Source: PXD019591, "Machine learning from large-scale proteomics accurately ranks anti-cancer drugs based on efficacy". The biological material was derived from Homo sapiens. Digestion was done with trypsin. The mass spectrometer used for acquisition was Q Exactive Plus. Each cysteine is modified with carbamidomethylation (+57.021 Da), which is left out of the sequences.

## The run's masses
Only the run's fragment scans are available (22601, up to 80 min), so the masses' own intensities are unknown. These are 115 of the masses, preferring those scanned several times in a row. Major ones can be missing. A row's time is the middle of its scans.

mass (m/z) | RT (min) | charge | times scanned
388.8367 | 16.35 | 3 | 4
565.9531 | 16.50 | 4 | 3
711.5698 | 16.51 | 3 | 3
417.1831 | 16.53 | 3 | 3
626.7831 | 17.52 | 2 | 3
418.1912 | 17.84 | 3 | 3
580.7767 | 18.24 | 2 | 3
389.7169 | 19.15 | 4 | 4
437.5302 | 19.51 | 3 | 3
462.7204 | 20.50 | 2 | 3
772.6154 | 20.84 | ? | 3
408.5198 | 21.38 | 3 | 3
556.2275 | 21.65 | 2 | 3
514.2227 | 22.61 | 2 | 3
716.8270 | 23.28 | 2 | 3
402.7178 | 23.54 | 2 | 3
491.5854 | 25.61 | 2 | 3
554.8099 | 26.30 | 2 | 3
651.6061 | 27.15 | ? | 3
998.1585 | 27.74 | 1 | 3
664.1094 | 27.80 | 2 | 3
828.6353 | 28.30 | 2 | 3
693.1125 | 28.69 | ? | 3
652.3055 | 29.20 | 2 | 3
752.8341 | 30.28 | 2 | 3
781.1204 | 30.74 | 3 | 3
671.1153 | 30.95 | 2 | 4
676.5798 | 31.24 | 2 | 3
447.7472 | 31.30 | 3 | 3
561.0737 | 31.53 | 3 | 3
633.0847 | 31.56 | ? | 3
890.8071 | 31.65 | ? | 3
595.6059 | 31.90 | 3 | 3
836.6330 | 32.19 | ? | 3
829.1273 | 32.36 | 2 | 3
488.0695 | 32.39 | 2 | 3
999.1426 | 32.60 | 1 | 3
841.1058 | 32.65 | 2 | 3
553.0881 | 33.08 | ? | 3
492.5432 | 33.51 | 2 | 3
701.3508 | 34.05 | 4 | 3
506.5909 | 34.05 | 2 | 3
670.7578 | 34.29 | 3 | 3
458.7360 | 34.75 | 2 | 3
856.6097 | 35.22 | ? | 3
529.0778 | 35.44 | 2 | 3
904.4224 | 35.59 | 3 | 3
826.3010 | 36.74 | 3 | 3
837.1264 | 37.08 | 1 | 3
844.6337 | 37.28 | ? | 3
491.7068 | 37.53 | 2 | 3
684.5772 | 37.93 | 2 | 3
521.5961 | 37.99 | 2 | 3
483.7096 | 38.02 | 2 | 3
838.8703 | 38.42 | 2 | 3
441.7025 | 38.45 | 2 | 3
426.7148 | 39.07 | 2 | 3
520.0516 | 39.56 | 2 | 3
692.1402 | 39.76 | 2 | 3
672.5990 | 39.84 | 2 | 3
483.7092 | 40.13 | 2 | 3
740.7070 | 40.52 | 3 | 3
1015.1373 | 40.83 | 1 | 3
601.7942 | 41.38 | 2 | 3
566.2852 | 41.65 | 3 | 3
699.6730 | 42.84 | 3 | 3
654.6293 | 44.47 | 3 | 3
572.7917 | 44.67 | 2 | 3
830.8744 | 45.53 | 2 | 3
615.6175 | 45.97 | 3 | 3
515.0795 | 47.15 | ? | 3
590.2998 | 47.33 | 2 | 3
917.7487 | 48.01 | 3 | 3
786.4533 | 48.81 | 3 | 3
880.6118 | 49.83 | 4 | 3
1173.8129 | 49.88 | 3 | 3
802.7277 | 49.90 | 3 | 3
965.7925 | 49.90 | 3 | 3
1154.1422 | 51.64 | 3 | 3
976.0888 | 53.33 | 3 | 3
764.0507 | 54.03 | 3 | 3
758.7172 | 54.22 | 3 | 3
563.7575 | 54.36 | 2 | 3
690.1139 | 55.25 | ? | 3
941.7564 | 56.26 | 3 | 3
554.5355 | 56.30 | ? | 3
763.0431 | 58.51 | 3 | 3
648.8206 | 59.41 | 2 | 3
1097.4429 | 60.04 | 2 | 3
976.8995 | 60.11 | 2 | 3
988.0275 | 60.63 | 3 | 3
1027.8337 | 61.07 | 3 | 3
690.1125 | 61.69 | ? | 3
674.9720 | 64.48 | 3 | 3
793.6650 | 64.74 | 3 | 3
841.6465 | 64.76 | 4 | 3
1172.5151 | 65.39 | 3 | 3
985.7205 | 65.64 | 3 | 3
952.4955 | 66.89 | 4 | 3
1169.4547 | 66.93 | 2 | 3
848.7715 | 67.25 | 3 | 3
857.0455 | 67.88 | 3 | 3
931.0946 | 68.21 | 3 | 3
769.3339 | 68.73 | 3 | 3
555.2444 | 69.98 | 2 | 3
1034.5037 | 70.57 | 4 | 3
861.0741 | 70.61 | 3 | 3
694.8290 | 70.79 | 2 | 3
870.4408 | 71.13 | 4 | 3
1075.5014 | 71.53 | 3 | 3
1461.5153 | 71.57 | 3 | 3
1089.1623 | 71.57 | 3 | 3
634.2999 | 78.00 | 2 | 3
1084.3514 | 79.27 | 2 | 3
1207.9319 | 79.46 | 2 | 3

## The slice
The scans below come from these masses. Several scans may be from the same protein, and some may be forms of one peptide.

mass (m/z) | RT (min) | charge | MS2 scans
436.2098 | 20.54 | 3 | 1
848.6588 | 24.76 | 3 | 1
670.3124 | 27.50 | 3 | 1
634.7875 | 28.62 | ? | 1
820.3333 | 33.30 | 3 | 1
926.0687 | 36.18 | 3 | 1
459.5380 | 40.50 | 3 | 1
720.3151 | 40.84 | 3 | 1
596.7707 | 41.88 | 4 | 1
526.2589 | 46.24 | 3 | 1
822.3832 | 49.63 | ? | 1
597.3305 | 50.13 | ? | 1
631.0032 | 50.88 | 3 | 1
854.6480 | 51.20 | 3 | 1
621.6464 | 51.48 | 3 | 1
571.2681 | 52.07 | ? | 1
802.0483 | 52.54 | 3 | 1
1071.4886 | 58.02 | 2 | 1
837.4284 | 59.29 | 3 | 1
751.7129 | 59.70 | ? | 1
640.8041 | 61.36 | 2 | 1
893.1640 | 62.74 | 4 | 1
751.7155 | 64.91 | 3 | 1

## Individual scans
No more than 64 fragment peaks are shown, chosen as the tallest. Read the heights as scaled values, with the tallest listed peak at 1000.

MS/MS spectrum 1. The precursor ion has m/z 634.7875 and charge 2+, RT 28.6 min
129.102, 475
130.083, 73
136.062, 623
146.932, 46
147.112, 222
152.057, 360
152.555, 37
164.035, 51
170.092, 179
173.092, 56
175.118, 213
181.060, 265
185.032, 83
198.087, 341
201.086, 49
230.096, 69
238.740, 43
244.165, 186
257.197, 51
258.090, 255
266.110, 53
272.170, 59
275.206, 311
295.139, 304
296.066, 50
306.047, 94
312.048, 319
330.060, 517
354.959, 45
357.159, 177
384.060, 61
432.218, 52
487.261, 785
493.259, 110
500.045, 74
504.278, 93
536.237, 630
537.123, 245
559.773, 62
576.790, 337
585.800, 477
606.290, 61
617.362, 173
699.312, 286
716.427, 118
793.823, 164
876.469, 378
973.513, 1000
Rank 1: S[+79.9663]QPCVLNDKK
Est. probability: 99%
Source protein: Protein FAM53B (FAM53B, Q14153)
Explained peaks:
129.102, 475 y_1-H2O
130.083, 73 unassigned
136.062, 623 unassigned
146.932, 46 unassigned
147.112, 222 y_1
152.057, 360 unassigned
152.555, 37 unassigned
164.035, 51 unassigned
170.092, 179 unassigned
173.092, 56 unassigned
175.118, 213 unassigned
181.060, 265 unassigned
185.032, 83 unassigned
198.087, 341 b_2-H3PO4
201.086, 49 unassigned
230.096, 69 unassigned
238.740, 43 unassigned
244.165, 186 unassigned
257.197, 51 y_2-H2O
258.090, 255 unassigned
266.110, 53 unassigned
272.170, 59 unassigned
275.206, 311 y_2
295.139, 304 b_3-H3PO4
296.066, 50 b_2
306.047, 94 unassigned
312.048, 319 unassigned
330.060, 517 unassigned
354.959, 45 unassigned
357.159, 177 int. PCV
384.060, 61 unassigned
432.218, 52 unassigned
487.261, 785 y_8++
493.259, 110 unassigned
500.045, 74 unassigned
504.278, 93 y_4
536.237, 630 unassigned
537.123, 245 unassigned
559.773, 62 unassigned
576.790, 337 unassigned
585.800, 477 prec-H3PO4++
606.290, 61 unassigned
617.362, 173 y_5
699.312, 286 int. PCVLND
716.427, 118 y_6
793.823, 164 unassigned
876.469, 378 y_7
973.513, 1000 y_8

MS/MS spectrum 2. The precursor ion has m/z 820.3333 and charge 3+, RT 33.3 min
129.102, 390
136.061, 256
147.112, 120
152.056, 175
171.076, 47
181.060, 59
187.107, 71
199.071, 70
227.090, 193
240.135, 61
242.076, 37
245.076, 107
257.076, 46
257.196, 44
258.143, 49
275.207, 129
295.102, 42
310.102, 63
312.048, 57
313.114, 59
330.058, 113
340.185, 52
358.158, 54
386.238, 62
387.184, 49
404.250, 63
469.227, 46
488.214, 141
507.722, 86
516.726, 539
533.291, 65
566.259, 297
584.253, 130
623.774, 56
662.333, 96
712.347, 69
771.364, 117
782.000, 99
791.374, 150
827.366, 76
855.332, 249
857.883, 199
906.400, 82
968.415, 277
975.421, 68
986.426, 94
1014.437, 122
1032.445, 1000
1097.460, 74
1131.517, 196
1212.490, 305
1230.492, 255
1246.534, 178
Rank 1: no reliable match

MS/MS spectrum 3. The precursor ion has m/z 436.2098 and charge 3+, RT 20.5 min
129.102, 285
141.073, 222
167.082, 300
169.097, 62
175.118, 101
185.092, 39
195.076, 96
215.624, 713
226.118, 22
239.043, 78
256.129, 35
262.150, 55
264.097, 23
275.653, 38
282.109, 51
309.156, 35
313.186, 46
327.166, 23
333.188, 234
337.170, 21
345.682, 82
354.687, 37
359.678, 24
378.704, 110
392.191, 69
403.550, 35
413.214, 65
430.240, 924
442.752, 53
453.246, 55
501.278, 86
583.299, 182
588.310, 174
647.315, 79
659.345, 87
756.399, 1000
Rank 1: AS[+79.9663]PSKPASAPASR
Est. probability: 80%
Next best: ASPS[+79.9663]KPASAPASR (confidence 15%)
Source protein: Microtubule-associated protein 4 (MAP4, P27816)
Explained peaks for the first candidate:
129.102, 285 unassigned
141.073, 222 unassigned
167.082, 300 int. PS-H2O
169.097, 62 int. PA
175.118, 101 y_1
185.092, 39 int. PS
195.076, 96 unassigned
215.624, 713 y_4++
226.118, 22 unassigned
239.043, 78 b_2
256.129, 35 int. PAS
262.150, 55 y_2
264.097, 23 unassigned
275.653, 38 b_6-H3PO4++
282.109, 51 unassigned
309.156, 35 unassigned
313.186, 46 int. PSK
327.166, 23 int. PASA
333.188, 234 y_3
337.170, 21 unassigned
345.682, 82 unassigned
354.687, 37 b_8-H3PO4++
359.678, 24 unassigned
378.704, 110 y_8++
392.191, 69 unassigned
403.550, 35 prec-H3PO4+++
413.214, 65 y_4-NH3
430.240, 924 y_4
442.752, 53 y_9++
453.246, 55 b_5-H3PO4
501.278, 86 y_5
583.299, 182 unassigned
588.310, 174 y_6
647.315, 79 unassigned
659.345, 87 y_7
756.399, 1000 y_8

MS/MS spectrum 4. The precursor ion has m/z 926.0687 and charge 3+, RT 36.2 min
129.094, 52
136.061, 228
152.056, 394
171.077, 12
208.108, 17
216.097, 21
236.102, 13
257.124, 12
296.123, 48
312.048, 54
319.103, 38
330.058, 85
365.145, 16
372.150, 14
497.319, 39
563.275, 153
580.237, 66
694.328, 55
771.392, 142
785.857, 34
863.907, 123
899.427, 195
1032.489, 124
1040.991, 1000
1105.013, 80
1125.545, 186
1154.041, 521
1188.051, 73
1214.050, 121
Rank 1: AGSSS[+79.9663]PEPWARPSCTPQEGGCPRPK
Est. probability: 75%
Next best: AGSS[+79.9663]SPEPWARPSCTPQEGGCPRPK (confidence 10%)
Source protein: Myb-related transcription factor, partner of profilin (MYPOP, Q86VE0)
Explained peaks for the first candidate:
129.094, 52 unassigned
136.061, 228 unassigned
152.056, 394 unassigned
171.077, 12 unassigned
208.108, 17 unassigned
216.097, 21 b_3
236.102, 13 unassigned
257.124, 12 unassigned
296.123, 48 unassigned
312.048, 54 unassigned
319.103, 38 unassigned
330.058, 85 unassigned
365.145, 16 unassigned
372.150, 14 b_5-H3PO4
497.319, 39 y_4
563.275, 153 y_10++
580.237, 66 unassigned
694.328, 55 unassigned
771.392, 142 y_7
785.857, 34 y_14++
863.907, 123 y_15++
899.427, 195 y_16++
1032.489, 124 unassigned
1040.991, 1000 y_18++
1105.013, 80 unassigned
1125.545, 186 y_10
1154.041, 521 y_20++
1188.051, 73 unassigned
1214.050, 121 unassigned

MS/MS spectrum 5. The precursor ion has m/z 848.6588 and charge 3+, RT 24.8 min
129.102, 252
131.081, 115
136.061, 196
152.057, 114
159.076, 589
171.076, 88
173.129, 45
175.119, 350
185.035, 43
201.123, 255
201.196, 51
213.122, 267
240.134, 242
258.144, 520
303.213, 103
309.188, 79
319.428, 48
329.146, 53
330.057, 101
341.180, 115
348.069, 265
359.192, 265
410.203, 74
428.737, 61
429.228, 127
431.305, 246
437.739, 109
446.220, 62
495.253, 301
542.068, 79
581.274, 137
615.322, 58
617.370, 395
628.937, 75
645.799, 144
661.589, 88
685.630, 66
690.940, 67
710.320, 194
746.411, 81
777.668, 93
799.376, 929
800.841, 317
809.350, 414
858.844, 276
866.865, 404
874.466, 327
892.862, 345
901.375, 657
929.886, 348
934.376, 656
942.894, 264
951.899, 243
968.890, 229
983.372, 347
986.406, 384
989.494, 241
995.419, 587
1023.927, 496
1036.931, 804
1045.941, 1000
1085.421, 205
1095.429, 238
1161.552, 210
Rank 1: TGVTSTS[+79.9663]DS[+79.9663]EEEGDDQEGEKKR
Est. probability: 60%
Next best: TGVTST[+79.9663]SDS[+79.9663]EEEGDDQEGEKKR (confidence 20%); TGVTS[+79.9663]TSDS[+79.9663]EEEGDDQEGEKKR (confidence 10%)
Source protein: PC4 and SFRS1-interacting protein (PSIP1, O75475)
Explained peaks for the first candidate:
129.102, 252 unassigned
131.081, 115 a_2
136.061, 196 unassigned
152.057, 114 unassigned
159.076, 589 b_2
171.076, 88 unassigned
173.129, 45 unassigned
175.119, 350 y_1
185.035, 43 unassigned
201.123, 255 unassigned
201.196, 51 unassigned
213.122, 267 unassigned
240.134, 242 b_3-H2O
258.144, 520 b_3
303.213, 103 y_2
309.188, 79 y_5++
319.428, 48 unassigned
329.146, 53 unassigned
330.057, 101 unassigned
341.180, 115 b_4-H2O
348.069, 265 unassigned
359.192, 265 b_4
410.203, 74 unassigned
428.737, 61 y_7-H2O++
429.228, 127 y_7-NH3++
431.305, 246 y_3
437.739, 109 y_7++
446.220, 62 b_5
495.253, 301 y_8++
542.068, 79 unassigned
581.274, 137 y_10++
615.322, 58 unassigned
617.370, 395 y_5
628.937, 75 unassigned
645.799, 144 y_11++
661.589, 88 unassigned
685.630, 66 unassigned
690.940, 67 unassigned
710.320, 194 y_12++
746.411, 81 y_6
777.668, 93 unassigned
799.376, 929 unassigned
800.841, 317 unassigned
809.350, 414 y_14-H3PO4++
858.844, 276 unassigned
866.865, 404 y_15-H3PO4++
874.466, 327 y_7
892.862, 345 unassigned
901.375, 657 unassigned
929.886, 348 unassigned
934.376, 656 unassigned
942.894, 264 unassigned
951.899, 243 unassigned
968.890, 229 unassigned
983.372, 347 unassigned
986.406, 384 unassigned
989.494, 241 y_8
995.419, 587 unassigned
1023.927, 496 unassigned
1036.931, 804 unassigned
1045.941, 1000 unassigned
1085.421, 205 unassigned
1095.429, 238 unassigned
1161.552, 210 y_10

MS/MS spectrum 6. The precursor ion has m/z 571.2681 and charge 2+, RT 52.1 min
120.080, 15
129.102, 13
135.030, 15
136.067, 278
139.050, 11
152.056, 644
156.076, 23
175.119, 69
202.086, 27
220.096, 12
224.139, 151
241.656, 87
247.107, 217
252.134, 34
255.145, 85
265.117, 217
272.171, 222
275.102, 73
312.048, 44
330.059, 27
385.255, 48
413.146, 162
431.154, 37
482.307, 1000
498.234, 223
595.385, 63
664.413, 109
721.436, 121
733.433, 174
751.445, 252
Rank 1: EYSS[+79.9663]LPLPR
Est. probability: 90%
Next best: EYS[+79.9663]SLPLPR (confidence 10%)
Source protein: Inositol 1,4,5-triphosphate receptor associated 2 (IRAG2, Q12912)
Explained peaks for the first candidate:
120.080, 15 unassigned
129.102, 13 unassigned
135.030, 15 unassigned
136.067, 278 unassigned
139.050, 11 unassigned
152.056, 644 unassigned
156.076, 23 unassigned
175.119, 69 y_1
202.086, 27 unassigned
220.096, 12 unassigned
224.139, 151 unassigned
241.656, 87 y_4++
247.107, 217 unassigned
252.134, 34 unassigned
255.145, 85 y_2-NH3
265.117, 217 a_2
272.171, 222 y_2
275.102, 73 b_2-H2O
312.048, 44 unassigned
330.059, 27 unassigned
385.255, 48 y_3
413.146, 162 unassigned
431.154, 37 unassigned
482.307, 1000 y_4
498.234, 223 y_8-NH3++
595.385, 63 y_5
664.413, 109 y_6-H3PO4
721.436, 121 unassigned
733.433, 174 unassigned
751.445, 252 y_7-H3PO4

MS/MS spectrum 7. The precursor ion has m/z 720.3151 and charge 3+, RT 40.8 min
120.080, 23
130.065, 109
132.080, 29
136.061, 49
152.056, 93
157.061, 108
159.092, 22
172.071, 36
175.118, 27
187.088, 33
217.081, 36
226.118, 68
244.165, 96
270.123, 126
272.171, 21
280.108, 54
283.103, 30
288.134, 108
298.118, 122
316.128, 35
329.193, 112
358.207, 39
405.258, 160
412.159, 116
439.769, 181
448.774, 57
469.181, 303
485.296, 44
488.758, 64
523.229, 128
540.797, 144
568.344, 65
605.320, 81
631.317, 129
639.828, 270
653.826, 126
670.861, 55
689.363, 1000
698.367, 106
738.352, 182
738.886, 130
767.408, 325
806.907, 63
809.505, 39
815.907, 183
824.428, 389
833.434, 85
Rank 1: EWNGVVS[+79.9663]ESDS[+79.9663]PVKRPGR
Est. probability: 95%
Source protein: DNA ligase 1 (LIG1, P18858)
Explained peaks:
120.080, 23 unassigned
130.065, 109 unassigned
132.080, 29 unassigned
136.061, 49 unassigned
152.056, 93 unassigned
157.061, 108 unassigned
159.092, 22 immonium W
172.071, 36 unassigned
175.118, 27 y_1
187.088, 33 unassigned
217.081, 36 unassigned
226.118, 68 unassigned
244.165, 96 unassigned
270.123, 126 unassigned
272.171, 21 unassigned
280.108, 54 unassigned
283.103, 30 unassigned
288.134, 108 a_2
298.118, 122 b_2-H2O
316.128, 35 b_2
329.193, 112 y_3
358.207, 39 unassigned
405.258, 160 y_7++
412.159, 116 b_3-H2O
439.769, 181 y_8-H3PO4++
448.774, 57 unassigned
469.181, 303 b_4-H2O
485.296, 44 y_4
488.758, 64 y_8++
523.229, 128 unassigned
540.797, 144 y_10-H3PO4++
568.344, 65 unassigned
605.320, 81 y_11-H3PO4++
631.317, 129 unassigned
639.828, 270 unassigned
653.826, 126 unassigned
670.861, 55 unassigned
689.363, 1000 unassigned
698.367, 106 unassigned
738.352, 182 y_13-H3PO4++
738.886, 130 unassigned
767.408, 325 unassigned
806.907, 63 unassigned
809.505, 39 y_7
815.907, 183 unassigned
824.428, 389 unassigned
833.434, 85 unassigned

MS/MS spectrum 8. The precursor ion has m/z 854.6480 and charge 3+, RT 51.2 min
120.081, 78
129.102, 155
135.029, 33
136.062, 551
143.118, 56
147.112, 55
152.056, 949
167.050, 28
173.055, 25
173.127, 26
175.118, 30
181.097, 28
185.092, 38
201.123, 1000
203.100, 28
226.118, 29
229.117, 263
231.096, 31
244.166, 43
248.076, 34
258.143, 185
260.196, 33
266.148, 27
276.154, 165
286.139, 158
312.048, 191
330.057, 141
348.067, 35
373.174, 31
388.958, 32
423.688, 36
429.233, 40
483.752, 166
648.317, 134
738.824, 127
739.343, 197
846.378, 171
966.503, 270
Rank 1: DLGST[+79.9663]EDGDGTDDFLT[+79.9663]DKEDEK
Est. probability: 40%
Next best: DLGSTEDGDGT[+79.9663]DDFLT[+79.9663]DKEDEK (confidence 30%); DLGS[+79.9663]TEDGDGTDDFLT[+79.9663]DKEDEK (confidence 15%)
Source protein: Surfeit locus protein 2 (SURF2, Q15527)
Explained peaks for the first candidate:
120.081, 78 immonium F
129.102, 155 y_1-H2O
135.029, 33 unassigned
136.062, 551 unassigned
143.118, 56 unassigned
147.112, 55 y_1
152.056, 949 unassigned
167.050, 28 unassigned
173.055, 25 int. DG
173.127, 26 unassigned
175.118, 30 unassigned
181.097, 28 unassigned
185.092, 38 unassigned
201.123, 1000 a_2
203.100, 28 unassigned
226.118, 29 unassigned
229.117, 263 b_2
231.096, 31 unassigned
244.166, 43 unassigned
248.076, 34 unassigned
258.143, 185 a_3
260.196, 33 unassigned
266.148, 27 unassigned
276.154, 165 y_2
286.139, 158 b_3
312.048, 191 unassigned
330.057, 141 unassigned
348.067, 35 unassigned
373.174, 31 b_4
388.958, 32 unassigned
423.688, 36 unassigned
429.233, 40 unassigned
483.752, 166 unassigned
648.317, 134 y_5
738.824, 127 unassigned
739.343, 197 unassigned
846.378, 171 y_7-H3PO4
966.503, 270 unassigned

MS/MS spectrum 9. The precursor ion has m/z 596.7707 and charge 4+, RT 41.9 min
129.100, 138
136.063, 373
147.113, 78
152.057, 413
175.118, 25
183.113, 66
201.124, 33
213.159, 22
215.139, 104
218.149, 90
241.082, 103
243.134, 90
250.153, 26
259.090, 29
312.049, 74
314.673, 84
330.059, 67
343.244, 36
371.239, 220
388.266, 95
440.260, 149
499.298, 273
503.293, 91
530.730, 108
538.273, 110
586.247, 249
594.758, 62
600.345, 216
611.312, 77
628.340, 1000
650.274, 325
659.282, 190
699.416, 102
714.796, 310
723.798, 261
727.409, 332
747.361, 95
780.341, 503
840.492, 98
Rank 1: RTIQEVLEEQS[+79.9663]EDEDREAK
Est. probability: 99%
Source protein: DNA ligase 1 (LIG1, P18858)
Explained peaks:
129.100, 138 unassigned
136.063, 373 unassigned
147.113, 78 y_1
152.057, 413 unassigned
175.118, 25 unassigned
183.113, 66 unassigned
201.124, 33 y_2-NH3
213.159, 22 int. VL
215.139, 104 int. TI
218.149, 90 y_2
241.082, 103 int. EE-H2O
243.134, 90 int. LE
250.153, 26 b_4++
259.090, 29 int. EE
312.049, 74 unassigned
314.673, 84 b_5++
330.059, 67 unassigned
343.244, 36 a_3
371.239, 220 b_3
388.266, 95 unassigned
440.260, 149 unassigned
499.298, 273 b_4
503.293, 91 y_4
530.730, 108 y_9-H3PO4++
538.273, 110 unassigned
586.247, 249 y_14+++
594.758, 62 y_10-H3PO4++
600.345, 216 a_5
611.312, 77 b_5-NH3
628.340, 1000 b_5
650.274, 325 unassigned
659.282, 190 y_11-H3PO4++
699.416, 102 a_6
714.796, 310 unassigned
723.798, 261 y_12-H3PO4++
727.409, 332 b_6
747.361, 95 y_6
780.341, 503 y_13-H3PO4++
840.492, 98 b_7

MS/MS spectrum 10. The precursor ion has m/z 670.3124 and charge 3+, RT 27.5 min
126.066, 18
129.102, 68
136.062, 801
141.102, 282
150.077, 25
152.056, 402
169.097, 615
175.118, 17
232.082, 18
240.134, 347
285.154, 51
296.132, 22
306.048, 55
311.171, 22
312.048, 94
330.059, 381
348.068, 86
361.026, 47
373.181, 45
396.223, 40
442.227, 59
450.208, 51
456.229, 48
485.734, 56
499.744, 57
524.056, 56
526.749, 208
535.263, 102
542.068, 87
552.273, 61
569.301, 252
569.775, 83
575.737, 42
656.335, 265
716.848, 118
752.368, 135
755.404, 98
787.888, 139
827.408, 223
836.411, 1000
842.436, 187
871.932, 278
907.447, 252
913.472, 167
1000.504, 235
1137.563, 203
Rank 1: PAAPAAHSAHSASVSPVES[+79.9663]R
Est. probability: 95%
Source protein: Splicing factor, suppressor of white-apricot homolog (SFSWAP, Q12872)
Explained peaks:
126.066, 18 unassigned
129.102, 68 unassigned
136.062, 801 unassigned
141.102, 282 a_2
150.077, 25 unassigned
152.056, 402 unassigned
169.097, 615 b_2
175.118, 17 y_1
232.082, 18 unassigned
240.134, 347 b_3
285.154, 51 y_5-H3PO4++
296.132, 22 unassigned
306.048, 55 unassigned
311.171, 22 int. AAPA
312.048, 94 unassigned
330.059, 381 unassigned
348.068, 86 unassigned
361.026, 47 unassigned
373.181, 45 y_3-H3PO4
396.223, 40 unassigned
442.227, 59 unassigned
450.208, 51 unassigned
456.229, 48 b_10++
485.734, 56 unassigned
499.744, 57 b_11++
524.056, 56 unassigned
526.749, 208 unassigned
535.263, 102 b_12++
542.068, 87 unassigned
552.273, 61 unassigned
569.301, 252 y_5-H3PO4
569.775, 83 b_13-H2O++
575.737, 42 unassigned
656.335, 265 y_6-H3PO4
716.848, 118 y_14-H3PO4++
752.368, 135 y_15-H3PO4++
755.404, 98 y_7-H3PO4
787.888, 139 y_16-H3PO4++
827.408, 223 unassigned
836.411, 1000 y_17-H3PO4++
842.436, 187 y_8-H3PO4
871.932, 278 y_18-H3PO4++
907.447, 252 y_19-H3PO4++
913.472, 167 y_9-H3PO4
1000.504, 235 y_10-H3PO4
1137.563, 203 y_11-H3PO4

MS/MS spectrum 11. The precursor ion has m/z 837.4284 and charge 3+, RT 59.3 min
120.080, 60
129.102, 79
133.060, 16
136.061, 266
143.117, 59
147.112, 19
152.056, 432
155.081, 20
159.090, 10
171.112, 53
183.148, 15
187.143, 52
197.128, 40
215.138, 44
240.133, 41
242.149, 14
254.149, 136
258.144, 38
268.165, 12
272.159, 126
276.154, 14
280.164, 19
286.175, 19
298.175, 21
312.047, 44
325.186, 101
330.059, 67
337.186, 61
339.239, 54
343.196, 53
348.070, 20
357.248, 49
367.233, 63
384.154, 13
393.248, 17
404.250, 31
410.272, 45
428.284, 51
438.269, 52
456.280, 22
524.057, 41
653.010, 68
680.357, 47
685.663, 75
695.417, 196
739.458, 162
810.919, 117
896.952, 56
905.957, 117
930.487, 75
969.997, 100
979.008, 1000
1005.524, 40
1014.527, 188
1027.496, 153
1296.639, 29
Rank 1: GLTLAPGLS[+79.9663]PARPLFGSDFEKEK
Est. probability: 99%
Source protein: Interferon regulatory factor 2-binding protein 1 (IRF2BP1, Q8IU81)
Explained peaks:
120.080, 60 immonium F
129.102, 79 y_1-H2O
133.060, 16 unassigned
136.061, 266 unassigned
143.117, 59 a_2
147.112, 19 y_1
152.056, 432 unassigned
155.081, 20 int. PG
159.090, 10 unassigned
171.112, 53 b_2
183.148, 15 unassigned
187.143, 52 int. LT-CO
197.128, 40 int. LT-H2O
215.138, 44 int. LT
240.133, 41 unassigned
242.149, 14 unassigned
254.149, 136 b_3-H2O
258.144, 38 y_2-H2O
268.165, 12 int. PGL
272.159, 126 b_3
276.154, 14 y_2
280.164, 19 unassigned
286.175, 19 int. TLA
298.175, 21 unassigned
312.047, 44 unassigned
325.186, 101 unassigned
330.059, 67 unassigned
337.186, 61 unassigned
339.239, 54 unassigned
343.196, 53 unassigned
348.070, 20 unassigned
357.248, 49 unassigned
367.233, 63 b_4-H2O
384.154, 13 unassigned
393.248, 17 unassigned
404.250, 31 y_3
410.272, 45 unassigned
428.284, 51 a_5
438.269, 52 b_5-H2O
456.280, 22 b_5
524.057, 41 unassigned
653.010, 68 unassigned
680.357, 47 y_5
685.663, 75 unassigned
695.417, 196 unassigned
739.458, 162 unassigned
810.919, 117 y_14++
896.952, 56 unassigned
905.957, 117 unassigned
930.487, 75 y_17-H3PO4++
969.997, 100 unassigned
979.008, 1000 y_18-H3PO4++
1005.524, 40 unassigned
1014.527, 188 y_19-H3PO4++
1027.496, 153 unassigned
1296.639, 29 y_11

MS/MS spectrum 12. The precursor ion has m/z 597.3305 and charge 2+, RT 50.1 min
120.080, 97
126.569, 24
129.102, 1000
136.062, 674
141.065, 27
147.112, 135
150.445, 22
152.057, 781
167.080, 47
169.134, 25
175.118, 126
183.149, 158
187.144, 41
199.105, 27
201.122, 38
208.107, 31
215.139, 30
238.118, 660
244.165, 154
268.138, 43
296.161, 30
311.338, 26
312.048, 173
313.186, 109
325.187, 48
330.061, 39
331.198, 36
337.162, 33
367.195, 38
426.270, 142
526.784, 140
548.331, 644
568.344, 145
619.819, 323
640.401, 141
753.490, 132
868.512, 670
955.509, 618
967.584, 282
Rank 1: KVDLTLLS[+79.9663]PK
Est. probability: 85%
Next best: KVDLT[+79.9663]LLSPK (confidence 15%)
Source protein: a variant or close relative of Microtubule-associated protein 4 (MAP4, P27816)
Explained peaks for the first candidate:
120.080, 97 unassigned
126.569, 24 unassigned
129.102, 1000 y_1-H2O
136.062, 674 unassigned
141.065, 27 unassigned
147.112, 135 y_1
150.445, 22 unassigned
152.057, 781 unassigned
167.080, 47 unassigned
169.134, 25 unassigned
175.118, 126 unassigned
183.149, 158 unassigned
187.144, 41 unassigned
199.105, 27 unassigned
201.122, 38 unassigned
208.107, 31 unassigned
215.139, 30 unassigned
238.118, 660 unassigned
244.165, 154 y_2
268.138, 43 unassigned
296.161, 30 unassigned
311.338, 26 unassigned
312.048, 173 unassigned
313.186, 109 y_3-H3PO4
325.187, 48 b_3-H2O
330.061, 39 unassigned
331.198, 36 unassigned
337.162, 33 unassigned
367.195, 38 unassigned
426.270, 142 y_4-H3PO4
526.784, 140 unassigned
548.331, 644 prec-H3PO4++
568.344, 145 unassigned
619.819, 323 unassigned
640.401, 141 y_6-H3PO4
753.490, 132 y_7-H3PO4
868.512, 670 y_8-H3PO4
955.509, 618 unassigned
967.584, 282 y_9-H3PO4

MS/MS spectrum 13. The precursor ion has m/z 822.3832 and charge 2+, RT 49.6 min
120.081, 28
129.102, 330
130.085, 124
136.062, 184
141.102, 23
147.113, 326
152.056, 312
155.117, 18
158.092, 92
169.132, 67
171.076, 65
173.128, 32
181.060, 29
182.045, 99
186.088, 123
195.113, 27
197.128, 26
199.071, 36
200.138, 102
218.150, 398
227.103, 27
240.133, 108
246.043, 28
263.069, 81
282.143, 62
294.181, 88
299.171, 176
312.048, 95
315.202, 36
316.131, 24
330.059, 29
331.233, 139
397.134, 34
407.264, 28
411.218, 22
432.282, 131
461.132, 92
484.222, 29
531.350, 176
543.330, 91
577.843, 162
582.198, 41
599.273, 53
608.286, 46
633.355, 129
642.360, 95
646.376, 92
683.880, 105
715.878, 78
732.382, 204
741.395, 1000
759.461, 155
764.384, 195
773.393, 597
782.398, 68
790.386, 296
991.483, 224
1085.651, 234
Rank 1: DM[+15.9949]ES[+79.9663]PTKLDVTLAK
Est. probability: 99%
Source protein: Microtubule-associated protein 4 (MAP4, P27816)
Explained peaks:
120.081, 28 unassigned
129.102, 330 y_1-H2O
130.085, 124 y_1-NH3
136.062, 184 unassigned
141.102, 23 unassigned
147.113, 326 y_1
152.056, 312 unassigned
155.117, 18 unassigned
158.092, 92 unassigned
169.132, 67 unassigned
171.076, 65 unassigned
173.128, 32 unassigned
181.060, 29 unassigned
182.045, 99 unassigned
186.088, 123 unassigned
195.113, 27 unassigned
197.128, 26 unassigned
199.071, 36 b_2-CH4SO
200.138, 102 y_2-H2O
218.150, 398 y_2
227.103, 27 unassigned
240.133, 108 unassigned
246.043, 28 unassigned
263.069, 81 b_2
282.143, 62 unassigned
294.181, 88 unassigned
299.171, 176 unassigned
312.048, 95 unassigned
315.202, 36 unassigned
316.131, 24 unassigned
330.059, 29 unassigned
331.233, 139 y_3
397.134, 34 unassigned
407.264, 28 unassigned
411.218, 22 unassigned
432.282, 131 y_4
461.132, 92 b_4-H3PO4
484.222, 29 unassigned
531.350, 176 y_5
543.330, 91 y_10++
577.843, 162 y_11-H3PO4++
582.198, 41 unassigned
599.273, 53 unassigned
608.286, 46 b_11-H3PO4++
633.355, 129 unassigned
642.360, 95 y_12-H3PO4++
646.376, 92 y_6
683.880, 105 unassigned
715.878, 78 y_13-H3PO4++
732.382, 204 unassigned
741.395, 1000 unassigned
759.461, 155 y_7
764.384, 195 unassigned
773.393, 597 prec-H3PO4++
782.398, 68 unassigned
790.386, 296 prec-CH4SO++
991.483, 224 unassigned
1085.651, 234 y_10

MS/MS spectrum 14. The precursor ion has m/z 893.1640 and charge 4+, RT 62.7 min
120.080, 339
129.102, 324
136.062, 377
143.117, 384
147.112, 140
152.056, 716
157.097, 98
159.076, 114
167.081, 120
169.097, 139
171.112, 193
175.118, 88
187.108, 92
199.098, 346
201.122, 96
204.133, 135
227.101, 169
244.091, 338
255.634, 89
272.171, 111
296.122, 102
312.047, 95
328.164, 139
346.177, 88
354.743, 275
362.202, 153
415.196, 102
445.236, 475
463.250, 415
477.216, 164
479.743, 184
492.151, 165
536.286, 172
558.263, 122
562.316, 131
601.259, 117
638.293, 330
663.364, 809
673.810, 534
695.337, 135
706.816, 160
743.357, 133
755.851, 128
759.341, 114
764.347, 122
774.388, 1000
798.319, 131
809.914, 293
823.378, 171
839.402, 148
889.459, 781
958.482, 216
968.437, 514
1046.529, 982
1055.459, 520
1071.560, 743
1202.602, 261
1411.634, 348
Rank 1: GISEDSHLESLQDVGQSAAPTFMIS[+79.9663]PETVTGTGK
Est. probability: 99%
Source protein: Microtubule-associated protein 4 (MAP4, P27816)
Explained peaks:
120.080, 339 immonium F
129.102, 324 y_1-H2O
136.062, 377 unassigned
143.117, 384 a_2
147.112, 140 y_1
152.056, 716 unassigned
157.097, 98 int. VG
159.076, 114 int. SA
167.081, 120 unassigned
169.097, 139 int. AP
171.112, 193 b_2
175.118, 88 unassigned
187.108, 92 y_2-NH3
199.098, 346 unassigned
201.122, 96 int. IS
204.133, 135 y_2
227.101, 169 int. PE
244.091, 338 int. QD
255.634, 89 unassigned
272.171, 111 unassigned
296.122, 102 unassigned
312.047, 95 unassigned
328.164, 139 int. PTF-H2O
346.177, 88 int. PTF
354.743, 275 unassigned
362.202, 153 y_4
415.196, 102 unassigned
445.236, 475 y_9++
463.250, 415 y_5
477.216, 164 int. PTFM
479.743, 184 y_10-H3PO4++
492.151, 165 unassigned
536.286, 172 y_11-H3PO4++
558.263, 122 unassigned
562.316, 131 y_6
601.259, 117 unassigned
638.293, 330 unassigned
663.364, 809 y_7
673.810, 534 unassigned
695.337, 135 unassigned
706.816, 160 unassigned
743.357, 133 unassigned
755.851, 128 b_14++
759.341, 114 unassigned
764.347, 122 unassigned
774.388, 1000 unassigned
798.319, 131 unassigned
809.914, 293 y_16-H3PO4++
823.378, 171 y_15++
839.402, 148 unassigned
889.459, 781 y_9
958.482, 216 y_10-H3PO4
968.437, 514 unassigned
1046.529, 982 unassigned
1055.459, 520 b_10
1071.560, 743 y_11-H3PO4
1202.602, 261 y_12-H3PO4
1411.634, 348 b_13

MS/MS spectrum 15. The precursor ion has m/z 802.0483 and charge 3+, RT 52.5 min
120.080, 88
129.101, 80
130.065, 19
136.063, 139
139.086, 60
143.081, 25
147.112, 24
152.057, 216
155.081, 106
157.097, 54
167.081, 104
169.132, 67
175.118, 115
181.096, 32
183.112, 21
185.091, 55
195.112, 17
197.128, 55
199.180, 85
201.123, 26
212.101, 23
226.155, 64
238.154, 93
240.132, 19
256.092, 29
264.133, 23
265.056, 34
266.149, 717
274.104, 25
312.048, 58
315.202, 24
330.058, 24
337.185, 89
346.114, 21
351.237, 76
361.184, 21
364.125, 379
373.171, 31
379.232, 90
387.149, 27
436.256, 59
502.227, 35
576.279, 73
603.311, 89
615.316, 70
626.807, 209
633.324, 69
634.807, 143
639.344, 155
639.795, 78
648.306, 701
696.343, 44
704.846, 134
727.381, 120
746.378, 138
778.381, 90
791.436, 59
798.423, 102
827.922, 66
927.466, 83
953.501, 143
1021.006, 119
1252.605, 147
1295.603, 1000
Rank 1: unassigned

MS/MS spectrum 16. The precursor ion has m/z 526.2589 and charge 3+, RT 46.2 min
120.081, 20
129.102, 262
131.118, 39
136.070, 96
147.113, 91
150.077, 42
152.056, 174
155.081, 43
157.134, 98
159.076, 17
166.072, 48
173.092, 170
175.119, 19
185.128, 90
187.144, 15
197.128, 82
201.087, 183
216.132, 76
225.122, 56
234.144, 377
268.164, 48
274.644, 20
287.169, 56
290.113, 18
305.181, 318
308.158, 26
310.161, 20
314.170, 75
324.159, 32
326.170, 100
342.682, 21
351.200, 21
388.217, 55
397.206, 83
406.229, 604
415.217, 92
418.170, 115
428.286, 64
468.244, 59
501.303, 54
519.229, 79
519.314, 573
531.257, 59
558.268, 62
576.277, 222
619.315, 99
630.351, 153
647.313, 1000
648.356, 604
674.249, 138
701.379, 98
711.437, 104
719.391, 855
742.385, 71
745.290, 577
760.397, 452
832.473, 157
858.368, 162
Rank 1: KTGS[+79.9663]YGALAEITASK
Est. probability: 70%
Next best: KT[+79.9663]GSYGALAEITASK (confidence 30%)
Source protein: Protein phosphatase 1 regulatory subunit 12A (PPP1R12A, O14974)
Explained peaks for the first candidate:
120.081, 20 unassigned
129.102, 262 y_1-H2O
131.118, 39 unassigned
136.070, 96 unassigned
147.113, 91 y_1
150.077, 42 unassigned
152.056, 174 unassigned
155.081, 43 int. TA-H2O
157.134, 98 int. AL-CO
159.076, 17 int. TG
166.072, 48 unassigned
173.092, 170 int. TA
175.119, 19 unassigned
185.128, 90 int. AL
187.144, 15 unassigned
197.128, 82 unassigned
201.087, 183 int. AE
216.132, 76 y_2-H2O
225.122, 56 unassigned
234.144, 377 y_2
268.164, 48 unassigned
274.644, 20 unassigned
287.169, 56 b_3
290.113, 18 unassigned
305.181, 318 y_3
308.158, 26 unassigned
310.161, 20 unassigned
314.170, 75 int. LAE
324.159, 32 b_7-H3PO4++
326.170, 100 unassigned
342.682, 21 unassigned
351.200, 21 unassigned
388.217, 55 y_4-H2O
397.206, 83 unassigned
406.229, 604 y_4
415.217, 92 int. AEIT
418.170, 115 unassigned
428.286, 64 unassigned
468.244, 59 unassigned
501.303, 54 y_5-H2O
519.229, 79 unassigned
519.314, 573 y_5
531.257, 59 unassigned
558.268, 62 unassigned
576.277, 222 b_6-H3PO4
619.315, 99 unassigned
630.351, 153 unassigned
647.313, 1000 b_7-H3PO4
648.356, 604 y_6
674.249, 138 b_6
701.379, 98 y_7-H2O
711.437, 104 unassigned
719.391, 855 y_7
742.385, 71 unassigned
745.290, 577 b_7
760.397, 452 b_8-H3PO4
832.473, 157 y_8
858.368, 162 b_8

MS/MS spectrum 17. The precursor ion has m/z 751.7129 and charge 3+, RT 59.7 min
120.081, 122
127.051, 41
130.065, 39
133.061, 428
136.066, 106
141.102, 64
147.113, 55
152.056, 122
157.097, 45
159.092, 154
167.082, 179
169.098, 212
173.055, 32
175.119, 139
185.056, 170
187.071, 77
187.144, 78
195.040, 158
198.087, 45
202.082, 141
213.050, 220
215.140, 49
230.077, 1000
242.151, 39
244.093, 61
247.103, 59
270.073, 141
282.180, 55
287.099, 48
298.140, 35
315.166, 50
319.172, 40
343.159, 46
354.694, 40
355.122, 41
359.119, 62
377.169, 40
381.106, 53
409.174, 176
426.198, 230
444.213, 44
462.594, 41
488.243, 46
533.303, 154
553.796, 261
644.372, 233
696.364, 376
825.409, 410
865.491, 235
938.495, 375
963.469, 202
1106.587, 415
Rank 1: ATS[+79.9663]SGRLPLPSPALEYTLGSR
Est. probability: 35%
Next best: AT[+79.9663]SSGRLPLPSPALEYTLGSR (confidence 35%); ATSS[+79.9663]GRLPLPSPALEYTLGSR (confidence 25%)
Source protein: Interferon regulatory factor 2-binding protein 1 (IRF2BP1, Q8IU81)
Explained peaks for the first candidate:
120.081, 122 unassigned
127.051, 41 unassigned
130.065, 39 unassigned
133.061, 428 unassigned
136.066, 106 unassigned
141.102, 64 unassigned
147.113, 55 unassigned
152.056, 122 unassigned
157.097, 45 unassigned
159.092, 154 unassigned
167.082, 179 unassigned
169.098, 212 unassigned
173.055, 32 unassigned
175.119, 139 y_1
185.056, 170 unassigned
187.071, 77 unassigned
187.144, 78 unassigned
195.040, 158 unassigned
198.087, 45 unassigned
202.082, 141 unassigned
213.050, 220 unassigned
215.140, 49 unassigned
230.077, 1000 unassigned
242.151, 39 unassigned
244.093, 61 unassigned
247.103, 59 unassigned
270.073, 141 unassigned
282.180, 55 int. PAL
287.099, 48 unassigned
298.140, 35 unassigned
315.166, 50 unassigned
319.172, 40 y_3
343.159, 46 unassigned
354.694, 40 unassigned
355.122, 41 unassigned
359.119, 62 unassigned
377.169, 40 b_7++
381.106, 53 unassigned
409.174, 176 unassigned
426.198, 230 unassigned
444.213, 44 unassigned
462.594, 41 unassigned
488.243, 46 unassigned
533.303, 154 y_5
553.796, 261 y_10++
644.372, 233 unassigned
696.364, 376 y_6
825.409, 410 y_7
865.491, 235 b_9-H3PO4
938.495, 375 y_8
963.469, 202 b_9
1106.587, 415 y_10

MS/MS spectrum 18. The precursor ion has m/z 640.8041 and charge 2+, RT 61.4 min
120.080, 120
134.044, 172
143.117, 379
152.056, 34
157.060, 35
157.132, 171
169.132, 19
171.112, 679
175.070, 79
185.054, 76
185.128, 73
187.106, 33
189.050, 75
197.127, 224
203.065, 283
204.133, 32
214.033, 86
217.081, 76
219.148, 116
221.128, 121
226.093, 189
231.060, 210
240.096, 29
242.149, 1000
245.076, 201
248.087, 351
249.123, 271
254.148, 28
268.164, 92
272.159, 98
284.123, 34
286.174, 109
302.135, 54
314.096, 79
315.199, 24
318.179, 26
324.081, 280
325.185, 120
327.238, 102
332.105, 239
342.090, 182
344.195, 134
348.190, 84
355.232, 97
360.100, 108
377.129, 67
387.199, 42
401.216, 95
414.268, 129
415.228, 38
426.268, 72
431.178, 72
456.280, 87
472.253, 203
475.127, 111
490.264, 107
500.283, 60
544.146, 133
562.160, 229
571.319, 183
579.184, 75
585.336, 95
Rank 1: GLAITFVSDEND
Est. probability: 99%
Source protein: ATP-dependent RNA helicase DDX39A (DDX39A, O00148) (or a close relative)
Explained peaks:
120.080, 120 immonium F
134.044, 172 y_1
143.117, 379 a_2
152.056, 34 unassigned
157.060, 35 unassigned
157.132, 171 int. LA-CO
169.132, 19 unassigned
171.112, 679 b_2
175.070, 79 int. SD-CO
185.054, 76 int. SD-H2O
185.128, 73 int. LA
187.106, 33 int. VS
189.050, 75 unassigned
197.127, 224 unassigned
203.065, 283 int. SD
204.133, 32 unassigned
214.033, 86 unassigned
217.081, 76 int. DE-CO
219.148, 116 unassigned
221.128, 121 int. TF-CO
226.093, 189 unassigned
231.060, 210 y_2-NH3
240.096, 29 unassigned
242.149, 1000 b_3
245.076, 201 int. DE
248.087, 351 y_2
249.123, 271 int. TF
254.148, 28 unassigned
268.164, 92 int. AIT-H2O
272.159, 98 unassigned
284.123, 34 int. VSD-H2O
286.174, 109 int. AIT
302.135, 54 int. VSD
314.096, 79 int. SDE-H2O
315.199, 24 unassigned
318.179, 26 unassigned
324.081, 280 unassigned
325.185, 120 unassigned
327.238, 102 a_4
332.105, 239 int. SDE
342.090, 182 unassigned
344.195, 134 unassigned
348.190, 84 int. TFV
355.232, 97 b_4
360.100, 108 y_3-NH3
377.129, 67 y_3
387.199, 42 unassigned
401.216, 95 unassigned
414.268, 129 unassigned
415.228, 38 unassigned
426.268, 72 unassigned
431.178, 72 int. VSDE
456.280, 87 b_5
472.253, 203 unassigned
475.127, 111 y_4-NH3
490.264, 107 unassigned
500.283, 60 unassigned
544.146, 133 unassigned
562.160, 229 y_5-NH3
571.319, 183 unassigned
579.184, 75 y_5
585.336, 95 b_6-H2O

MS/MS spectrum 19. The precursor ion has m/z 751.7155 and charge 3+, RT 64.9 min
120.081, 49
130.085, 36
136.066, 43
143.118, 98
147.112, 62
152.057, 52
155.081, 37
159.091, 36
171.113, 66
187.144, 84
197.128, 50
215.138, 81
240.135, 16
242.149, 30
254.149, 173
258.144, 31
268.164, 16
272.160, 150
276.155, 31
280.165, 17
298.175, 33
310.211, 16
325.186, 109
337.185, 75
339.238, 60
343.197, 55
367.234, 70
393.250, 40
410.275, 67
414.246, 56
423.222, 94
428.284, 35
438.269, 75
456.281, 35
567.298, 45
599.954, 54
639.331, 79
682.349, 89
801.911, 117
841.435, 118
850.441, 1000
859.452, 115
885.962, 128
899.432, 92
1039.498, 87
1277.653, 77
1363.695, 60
Relative to scan 11, this peptide measures about 257.14 Da lighter. Shared peaks include that scan's b_2, b_3, b_5, y_1 and y_2. Shifted by that mass, divided by the ion's charge: that scan's y_5 to 423.222 (y_3 here), y_11 to 1039.498 (y_9 here), y_14++ to 682.349 (y_12++ here).
Rank 1: GLTLAPGLS[+79.9663]PARPLFGSDFEK
Est. probability: 99%
Source protein: Interferon regulatory factor 2-binding protein 1 (IRF2BP1, Q8IU81)
Explained peaks:
120.081, 49 immonium F
130.085, 36 y_1-NH3
136.066, 43 unassigned
143.118, 98 a_2
147.112, 62 y_1
152.057, 52 unassigned
155.081, 37 int. PG
159.091, 36 unassigned
171.113, 66 b_2
187.144, 84 int. LT-CO
197.128, 50 int. LT-H2O
215.138, 81 int. LT
240.135, 16 unassigned
242.149, 30 unassigned
254.149, 173 b_3-H2O
258.144, 31 y_2-H2O
268.164, 16 int. PGL
272.160, 150 b_3
276.155, 31 y_2
280.165, 17 unassigned
298.175, 33 unassigned
310.211, 16 unassigned
325.186, 109 unassigned
337.185, 75 unassigned
339.238, 60 unassigned
343.197, 55 unassigned
367.234, 70 b_4-H2O
393.250, 40 unassigned
410.275, 67 unassigned
414.246, 56 unassigned
423.222, 94 y_3
428.284, 35 a_5
438.269, 75 b_5-H2O
456.281, 35 b_5
567.298, 45 unassigned
599.954, 54 unassigned
639.331, 79 unassigned
682.349, 89 y_12++
801.911, 117 y_15-H3PO4++
841.435, 118 unassigned
850.441, 1000 y_16-H3PO4++
859.452, 115 unassigned
885.962, 128 y_17-H3PO4++
899.432, 92 y_16++
1039.498, 87 y_9
1277.653, 77 unassigned
1363.695, 60 y_12

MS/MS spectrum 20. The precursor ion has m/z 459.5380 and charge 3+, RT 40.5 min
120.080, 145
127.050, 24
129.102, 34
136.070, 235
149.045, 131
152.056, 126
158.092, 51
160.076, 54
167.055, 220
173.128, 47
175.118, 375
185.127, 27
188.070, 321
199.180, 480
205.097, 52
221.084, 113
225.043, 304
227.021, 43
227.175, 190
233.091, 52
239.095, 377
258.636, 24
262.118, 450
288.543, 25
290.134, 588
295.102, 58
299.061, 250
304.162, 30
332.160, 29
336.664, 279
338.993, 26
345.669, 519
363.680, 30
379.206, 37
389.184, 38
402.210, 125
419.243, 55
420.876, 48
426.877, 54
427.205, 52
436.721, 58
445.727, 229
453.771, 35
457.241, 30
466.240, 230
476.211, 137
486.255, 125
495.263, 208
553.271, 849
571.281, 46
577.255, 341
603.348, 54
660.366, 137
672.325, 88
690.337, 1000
Rank 1: GS[+79.9663]YVSIHSSGFR
Est. probability: 95%
Source protein: ATP-dependent RNA helicase DDX39A (DDX39A, O00148) (or a close relative)
Explained peaks:
120.080, 145 immonium F
127.050, 24 b_2-H3PO4
129.102, 34 unassigned
136.070, 235 unassigned
149.045, 131 unassigned
152.056, 126 unassigned
158.092, 51 y_1-NH3
160.076, 54 unassigned
167.055, 220 unassigned
173.128, 47 unassigned
175.118, 375 y_1
185.127, 27 unassigned
188.070, 321 unassigned
199.180, 480 unassigned
205.097, 52 int. GF
221.084, 113 unassigned
225.043, 304 unassigned
227.021, 43 unassigned
227.175, 190 unassigned
233.091, 52 unassigned
239.095, 377 unassigned
258.636, 24 unassigned
262.118, 450 unassigned
288.543, 25 unassigned
290.134, 588 unassigned
295.102, 58 unassigned
299.061, 250 unassigned
304.162, 30 unassigned
332.160, 29 unassigned
336.664, 279 y_6-H2O++
338.993, 26 unassigned
345.669, 519 y_6++
363.680, 30 b_7-H3PO4++
379.206, 37 y_3
389.184, 38 b_4-H3PO4
402.210, 125 y_7++
419.243, 55 unassigned
420.876, 48 unassigned
426.877, 54 prec-H3PO4+++
427.205, 52 unassigned
436.721, 58 y_8-H2O++
445.727, 229 y_8++
453.771, 35 unassigned
457.241, 30 unassigned
466.240, 230 y_4
476.211, 137 b_5-H3PO4
486.255, 125 y_9-H2O++
495.263, 208 y_9++
553.271, 849 y_5
571.281, 46 unassigned
577.255, 341 unassigned
603.348, 54 unassigned
660.366, 137 unassigned
672.325, 88 y_6-H2O
690.337, 1000 y_6

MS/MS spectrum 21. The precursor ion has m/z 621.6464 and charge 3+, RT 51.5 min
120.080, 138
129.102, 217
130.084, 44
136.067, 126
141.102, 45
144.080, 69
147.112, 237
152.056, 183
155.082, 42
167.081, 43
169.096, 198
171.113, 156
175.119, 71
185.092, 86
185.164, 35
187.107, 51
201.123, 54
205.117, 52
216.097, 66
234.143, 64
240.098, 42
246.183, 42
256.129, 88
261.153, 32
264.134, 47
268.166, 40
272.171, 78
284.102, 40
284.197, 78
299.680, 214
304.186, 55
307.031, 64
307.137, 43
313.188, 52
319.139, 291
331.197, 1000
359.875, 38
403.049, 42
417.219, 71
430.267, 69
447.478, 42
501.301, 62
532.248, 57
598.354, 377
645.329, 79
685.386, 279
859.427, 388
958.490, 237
Rank 1: GGTSQVGS[+79.9663]PTLLSPAVPSK
Est. probability: 60%
Next best: GGTSQVGSPT[+79.9663]LLSPAVPSK (confidence 15%); GGTS[+79.9663]QVGSPTLLSPAVPSK (confidence 10%)
Source protein: Structure-specific endonuclease subunit SLX4 (SLX4, Q8IY92)
Explained peaks for the first candidate:
120.080, 138 unassigned
129.102, 217 y_1-H2O
130.084, 44 unassigned
136.067, 126 unassigned
141.102, 45 int. PA-CO
144.080, 69 unassigned
147.112, 237 y_1
152.056, 183 unassigned
155.082, 42 unassigned
167.081, 43 int. SP-H2O
169.096, 198 int. PA
171.113, 156 int. AV
175.119, 71 unassigned
185.092, 86 int. SP
185.164, 35 unassigned
187.107, 51 unassigned
201.123, 54 int. LS
205.117, 52 unassigned
216.097, 66 b_3
234.143, 64 y_2
240.098, 42 unassigned
246.183, 42 unassigned
256.129, 88 int. SPA
261.153, 32 unassigned
264.134, 47 unassigned
268.166, 40 int. PAV
272.171, 78 unassigned
284.102, 40 unassigned
284.197, 78 unassigned
299.680, 214 y_6++
304.186, 55 unassigned
307.031, 64 unassigned
307.137, 43 unassigned
313.188, 52 y_3-H2O
319.139, 291 unassigned
331.197, 1000 y_3
359.875, 38 unassigned
403.049, 42 unassigned
417.219, 71 unassigned
430.267, 69 y_4
447.478, 42 unassigned
501.301, 62 y_5
532.248, 57 unassigned
598.354, 377 y_6
645.329, 79 unassigned
685.386, 279 y_7
859.427, 388 unassigned
958.490, 237 unassigned

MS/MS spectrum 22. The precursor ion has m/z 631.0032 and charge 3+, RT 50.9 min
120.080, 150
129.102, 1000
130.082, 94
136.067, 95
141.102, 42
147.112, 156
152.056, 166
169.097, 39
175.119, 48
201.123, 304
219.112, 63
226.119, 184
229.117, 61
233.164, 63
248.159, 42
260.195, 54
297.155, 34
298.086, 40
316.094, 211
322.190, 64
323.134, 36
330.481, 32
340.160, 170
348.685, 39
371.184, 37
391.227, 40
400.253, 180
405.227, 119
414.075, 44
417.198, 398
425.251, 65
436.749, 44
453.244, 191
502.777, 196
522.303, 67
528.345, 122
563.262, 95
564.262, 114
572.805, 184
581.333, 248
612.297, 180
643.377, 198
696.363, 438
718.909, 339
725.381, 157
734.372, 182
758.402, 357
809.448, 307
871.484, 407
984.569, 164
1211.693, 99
Rank 1: DLKPQNLLIDDKGT[+79.9663]IK
Est. probability: 99%
Source protein: Cyclin-dependent kinase 1 (CDK1, P06493)
Explained peaks:
120.080, 150 unassigned
129.102, 1000 y_1-H2O
130.082, 94 unassigned
136.067, 95 unassigned
141.102, 42 unassigned
147.112, 156 y_1
152.056, 166 unassigned
169.097, 39 unassigned
175.119, 48 unassigned
201.123, 304 a_2
219.112, 63 unassigned
226.119, 184 int. PQ
229.117, 61 b_2
233.164, 63 unassigned
248.159, 42 unassigned
260.195, 54 y_2
297.155, 34 unassigned
298.086, 40 unassigned
316.094, 211 unassigned
322.190, 64 y_6-H3PO4++
323.134, 36 unassigned
330.481, 32 unassigned
340.160, 170 int. PQN
348.685, 39 b_6++
371.184, 37 unassigned
391.227, 40 unassigned
400.253, 180 y_4-H3PO4
405.227, 119 b_7++
414.075, 44 unassigned
417.198, 398 unassigned
425.251, 65 unassigned
436.749, 44 unassigned
453.244, 191 int. PQNL
502.777, 196 unassigned
522.303, 67 unassigned
528.345, 122 y_5-H3PO4
563.262, 95 unassigned
564.262, 114 unassigned
572.805, 184 unassigned
581.333, 248 unassigned
612.297, 180 unassigned
643.377, 198 y_6-H3PO4
696.363, 438 b_6
718.909, 339 y_13-H3PO4++
725.381, 157 unassigned
734.372, 182 unassigned
758.402, 357 y_7-H3PO4
809.448, 307 b_7
871.484, 407 y_8-H3PO4
984.569, 164 y_9-H3PO4
1211.693, 99 y_11-H3PO4

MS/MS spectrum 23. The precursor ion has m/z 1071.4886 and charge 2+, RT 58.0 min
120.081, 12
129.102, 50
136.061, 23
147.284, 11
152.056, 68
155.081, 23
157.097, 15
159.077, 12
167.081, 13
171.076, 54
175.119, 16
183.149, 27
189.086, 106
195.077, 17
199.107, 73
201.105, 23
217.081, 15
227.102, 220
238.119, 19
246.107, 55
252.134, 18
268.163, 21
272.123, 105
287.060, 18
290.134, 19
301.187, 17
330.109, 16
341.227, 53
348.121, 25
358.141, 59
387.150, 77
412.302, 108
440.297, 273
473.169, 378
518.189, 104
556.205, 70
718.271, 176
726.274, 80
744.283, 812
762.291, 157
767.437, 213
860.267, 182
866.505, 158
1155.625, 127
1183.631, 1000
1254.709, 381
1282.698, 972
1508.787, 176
Rank 1: RLAVPTEVSTEVPEMDTS[+79.9663]T
Est. probability: 75%
Next best: RLAVPTEVSTEVPEMDT[+79.9663]ST (confidence 15%); RLAVPTEVSTEVPEMDTST[+79.9663] (confidence 10%)
Source protein: Zinc finger protein 593 (ZNF593, O00488)
Explained peaks for the first candidate:
120.081, 12 unassigned
129.102, 50 unassigned
136.061, 23 unassigned
147.284, 11 unassigned
152.056, 68 unassigned
155.081, 23 unassigned
157.097, 15 unassigned
159.077, 12 unassigned
167.081, 13 unassigned
171.076, 54 unassigned
175.119, 16 unassigned
183.149, 27 unassigned
189.086, 106 y_2-H3PO4
195.077, 17 unassigned
199.107, 73 int. PT
201.105, 23 unassigned
217.081, 15 int. DT
227.102, 220 int. PE
238.119, 19 unassigned
246.107, 55 unassigned
252.134, 18 unassigned
268.163, 21 int. AVP
272.123, 105 unassigned
287.060, 18 y_2
290.134, 19 y_3-H3PO4
301.187, 17 unassigned
330.109, 16 int. MDT-H2O
341.227, 53 b_3
348.121, 25 int. MDT
358.141, 59 int. PEM
387.150, 77 unassigned
412.302, 108 a_4
440.297, 273 b_4
473.169, 378 int. PEMD
518.189, 104 unassigned
556.205, 70 unassigned
718.271, 176 unassigned
726.274, 80 unassigned
744.283, 812 unassigned
762.291, 157 y_7-H3PO4
767.437, 213 b_7
860.267, 182 y_7
866.505, 158 b_8
1155.625, 127 a_11
1183.631, 1000 b_11
1254.709, 381 unassigned
1282.698, 972 b_12
1508.787, 176 b_14

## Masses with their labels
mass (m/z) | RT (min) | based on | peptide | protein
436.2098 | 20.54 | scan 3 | AS[+79.9663]PSKPASAPASR (site uncertain) | MAP4
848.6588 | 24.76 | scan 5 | TGVTSTS[+79.9663]DS[+79.9663]EEEGDDQEGEKKR (site uncertain) | PSIP1
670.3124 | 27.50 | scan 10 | PAAPAAHSAHSASVSPVES[+79.9663]R | SFSWAP
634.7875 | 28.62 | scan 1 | S[+79.9663]QPCVLNDKK | FAM53B
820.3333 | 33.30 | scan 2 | unknown | -
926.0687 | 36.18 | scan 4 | AGSSS[+79.9663]PEPWARPSCTPQEGGCPRPK (site uncertain) | MYPOP
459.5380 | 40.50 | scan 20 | GS[+79.9663]YVSIHSSGFR | DDX39A (or a close relative)
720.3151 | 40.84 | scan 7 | EWNGVVS[+79.9663]ESDS[+79.9663]PVKRPGR | LIG1
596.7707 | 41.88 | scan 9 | RTIQEVLEEQS[+79.9663]EDEDREAK | LIG1
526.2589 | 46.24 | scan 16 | KTGS[+79.9663]YGALAEITASK (site uncertain) | PPP1R12A
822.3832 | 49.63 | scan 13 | DM[+15.9949]ES[+79.9663]PTKLDVTLAK | MAP4
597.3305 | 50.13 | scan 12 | KVDLTLLS[+79.9663]PK (site uncertain) | a variant or close relative of MAP4
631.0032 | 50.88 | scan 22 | DLKPQNLLIDDKGT[+79.9663]IK | CDK1
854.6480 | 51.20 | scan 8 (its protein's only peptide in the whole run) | DLGST[+79.9663]EDGDGTDDFLT[+79.9663]DKEDEK (site uncertain) | SURF2 (rests on one peptide)
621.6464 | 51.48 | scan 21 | GGTSQVGS[+79.9663]PTLLSPAVPSK (site uncertain) | SLX4
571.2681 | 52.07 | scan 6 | EYSS[+79.9663]LPLPR (site uncertain) | IRAG2
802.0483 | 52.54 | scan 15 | unknown | -
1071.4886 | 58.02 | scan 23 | RLAVPTEVSTEVPEMDTS[+79.9663]T (site uncertain) | ZNF593
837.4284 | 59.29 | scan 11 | GLTLAPGLS[+79.9663]PARPLFGSDFEKEK | IRF2BP1
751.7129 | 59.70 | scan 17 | ATS[+79.9663]SGRLPLPSPALEYTLGSR (site uncertain) | IRF2BP1
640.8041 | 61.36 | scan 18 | GLAITFVSDEND | DDX39A (or a close relative)
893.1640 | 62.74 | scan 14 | GISEDSHLESLQDVGQSAAPTFMIS[+79.9663]PETVTGTGK | MAP4
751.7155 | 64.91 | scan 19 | GLTLAPGLS[+79.9663]PARPLFGSDFEK | IRF2BP1

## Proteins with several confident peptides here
- Scans 3, 12, 13 and 14: 4 peptides of Microtubule-associated protein 4 (MAP4, P27816) or of its close relatives.
- Scans 7 and 9: 2 peptides of DNA ligase 1 (LIG1, P18858). These scans cover residues 41-58 and 131-149 of its 919 residues.
- Scans 11, 17 and 19: 3 peptides of Interferon regulatory factor 2-binding protein 1 (IRF2BP1, Q8IU81). These scans cover residues 115-135 and 178-200 of its 584 residues.
- Scans 18 and 20: 2 peptides of ATP-dependent RNA helicase DDX39A (DDX39A, O00148). These scans cover residues 36-47 and 384-395 of its 427 residues. Each could also come from a close relative.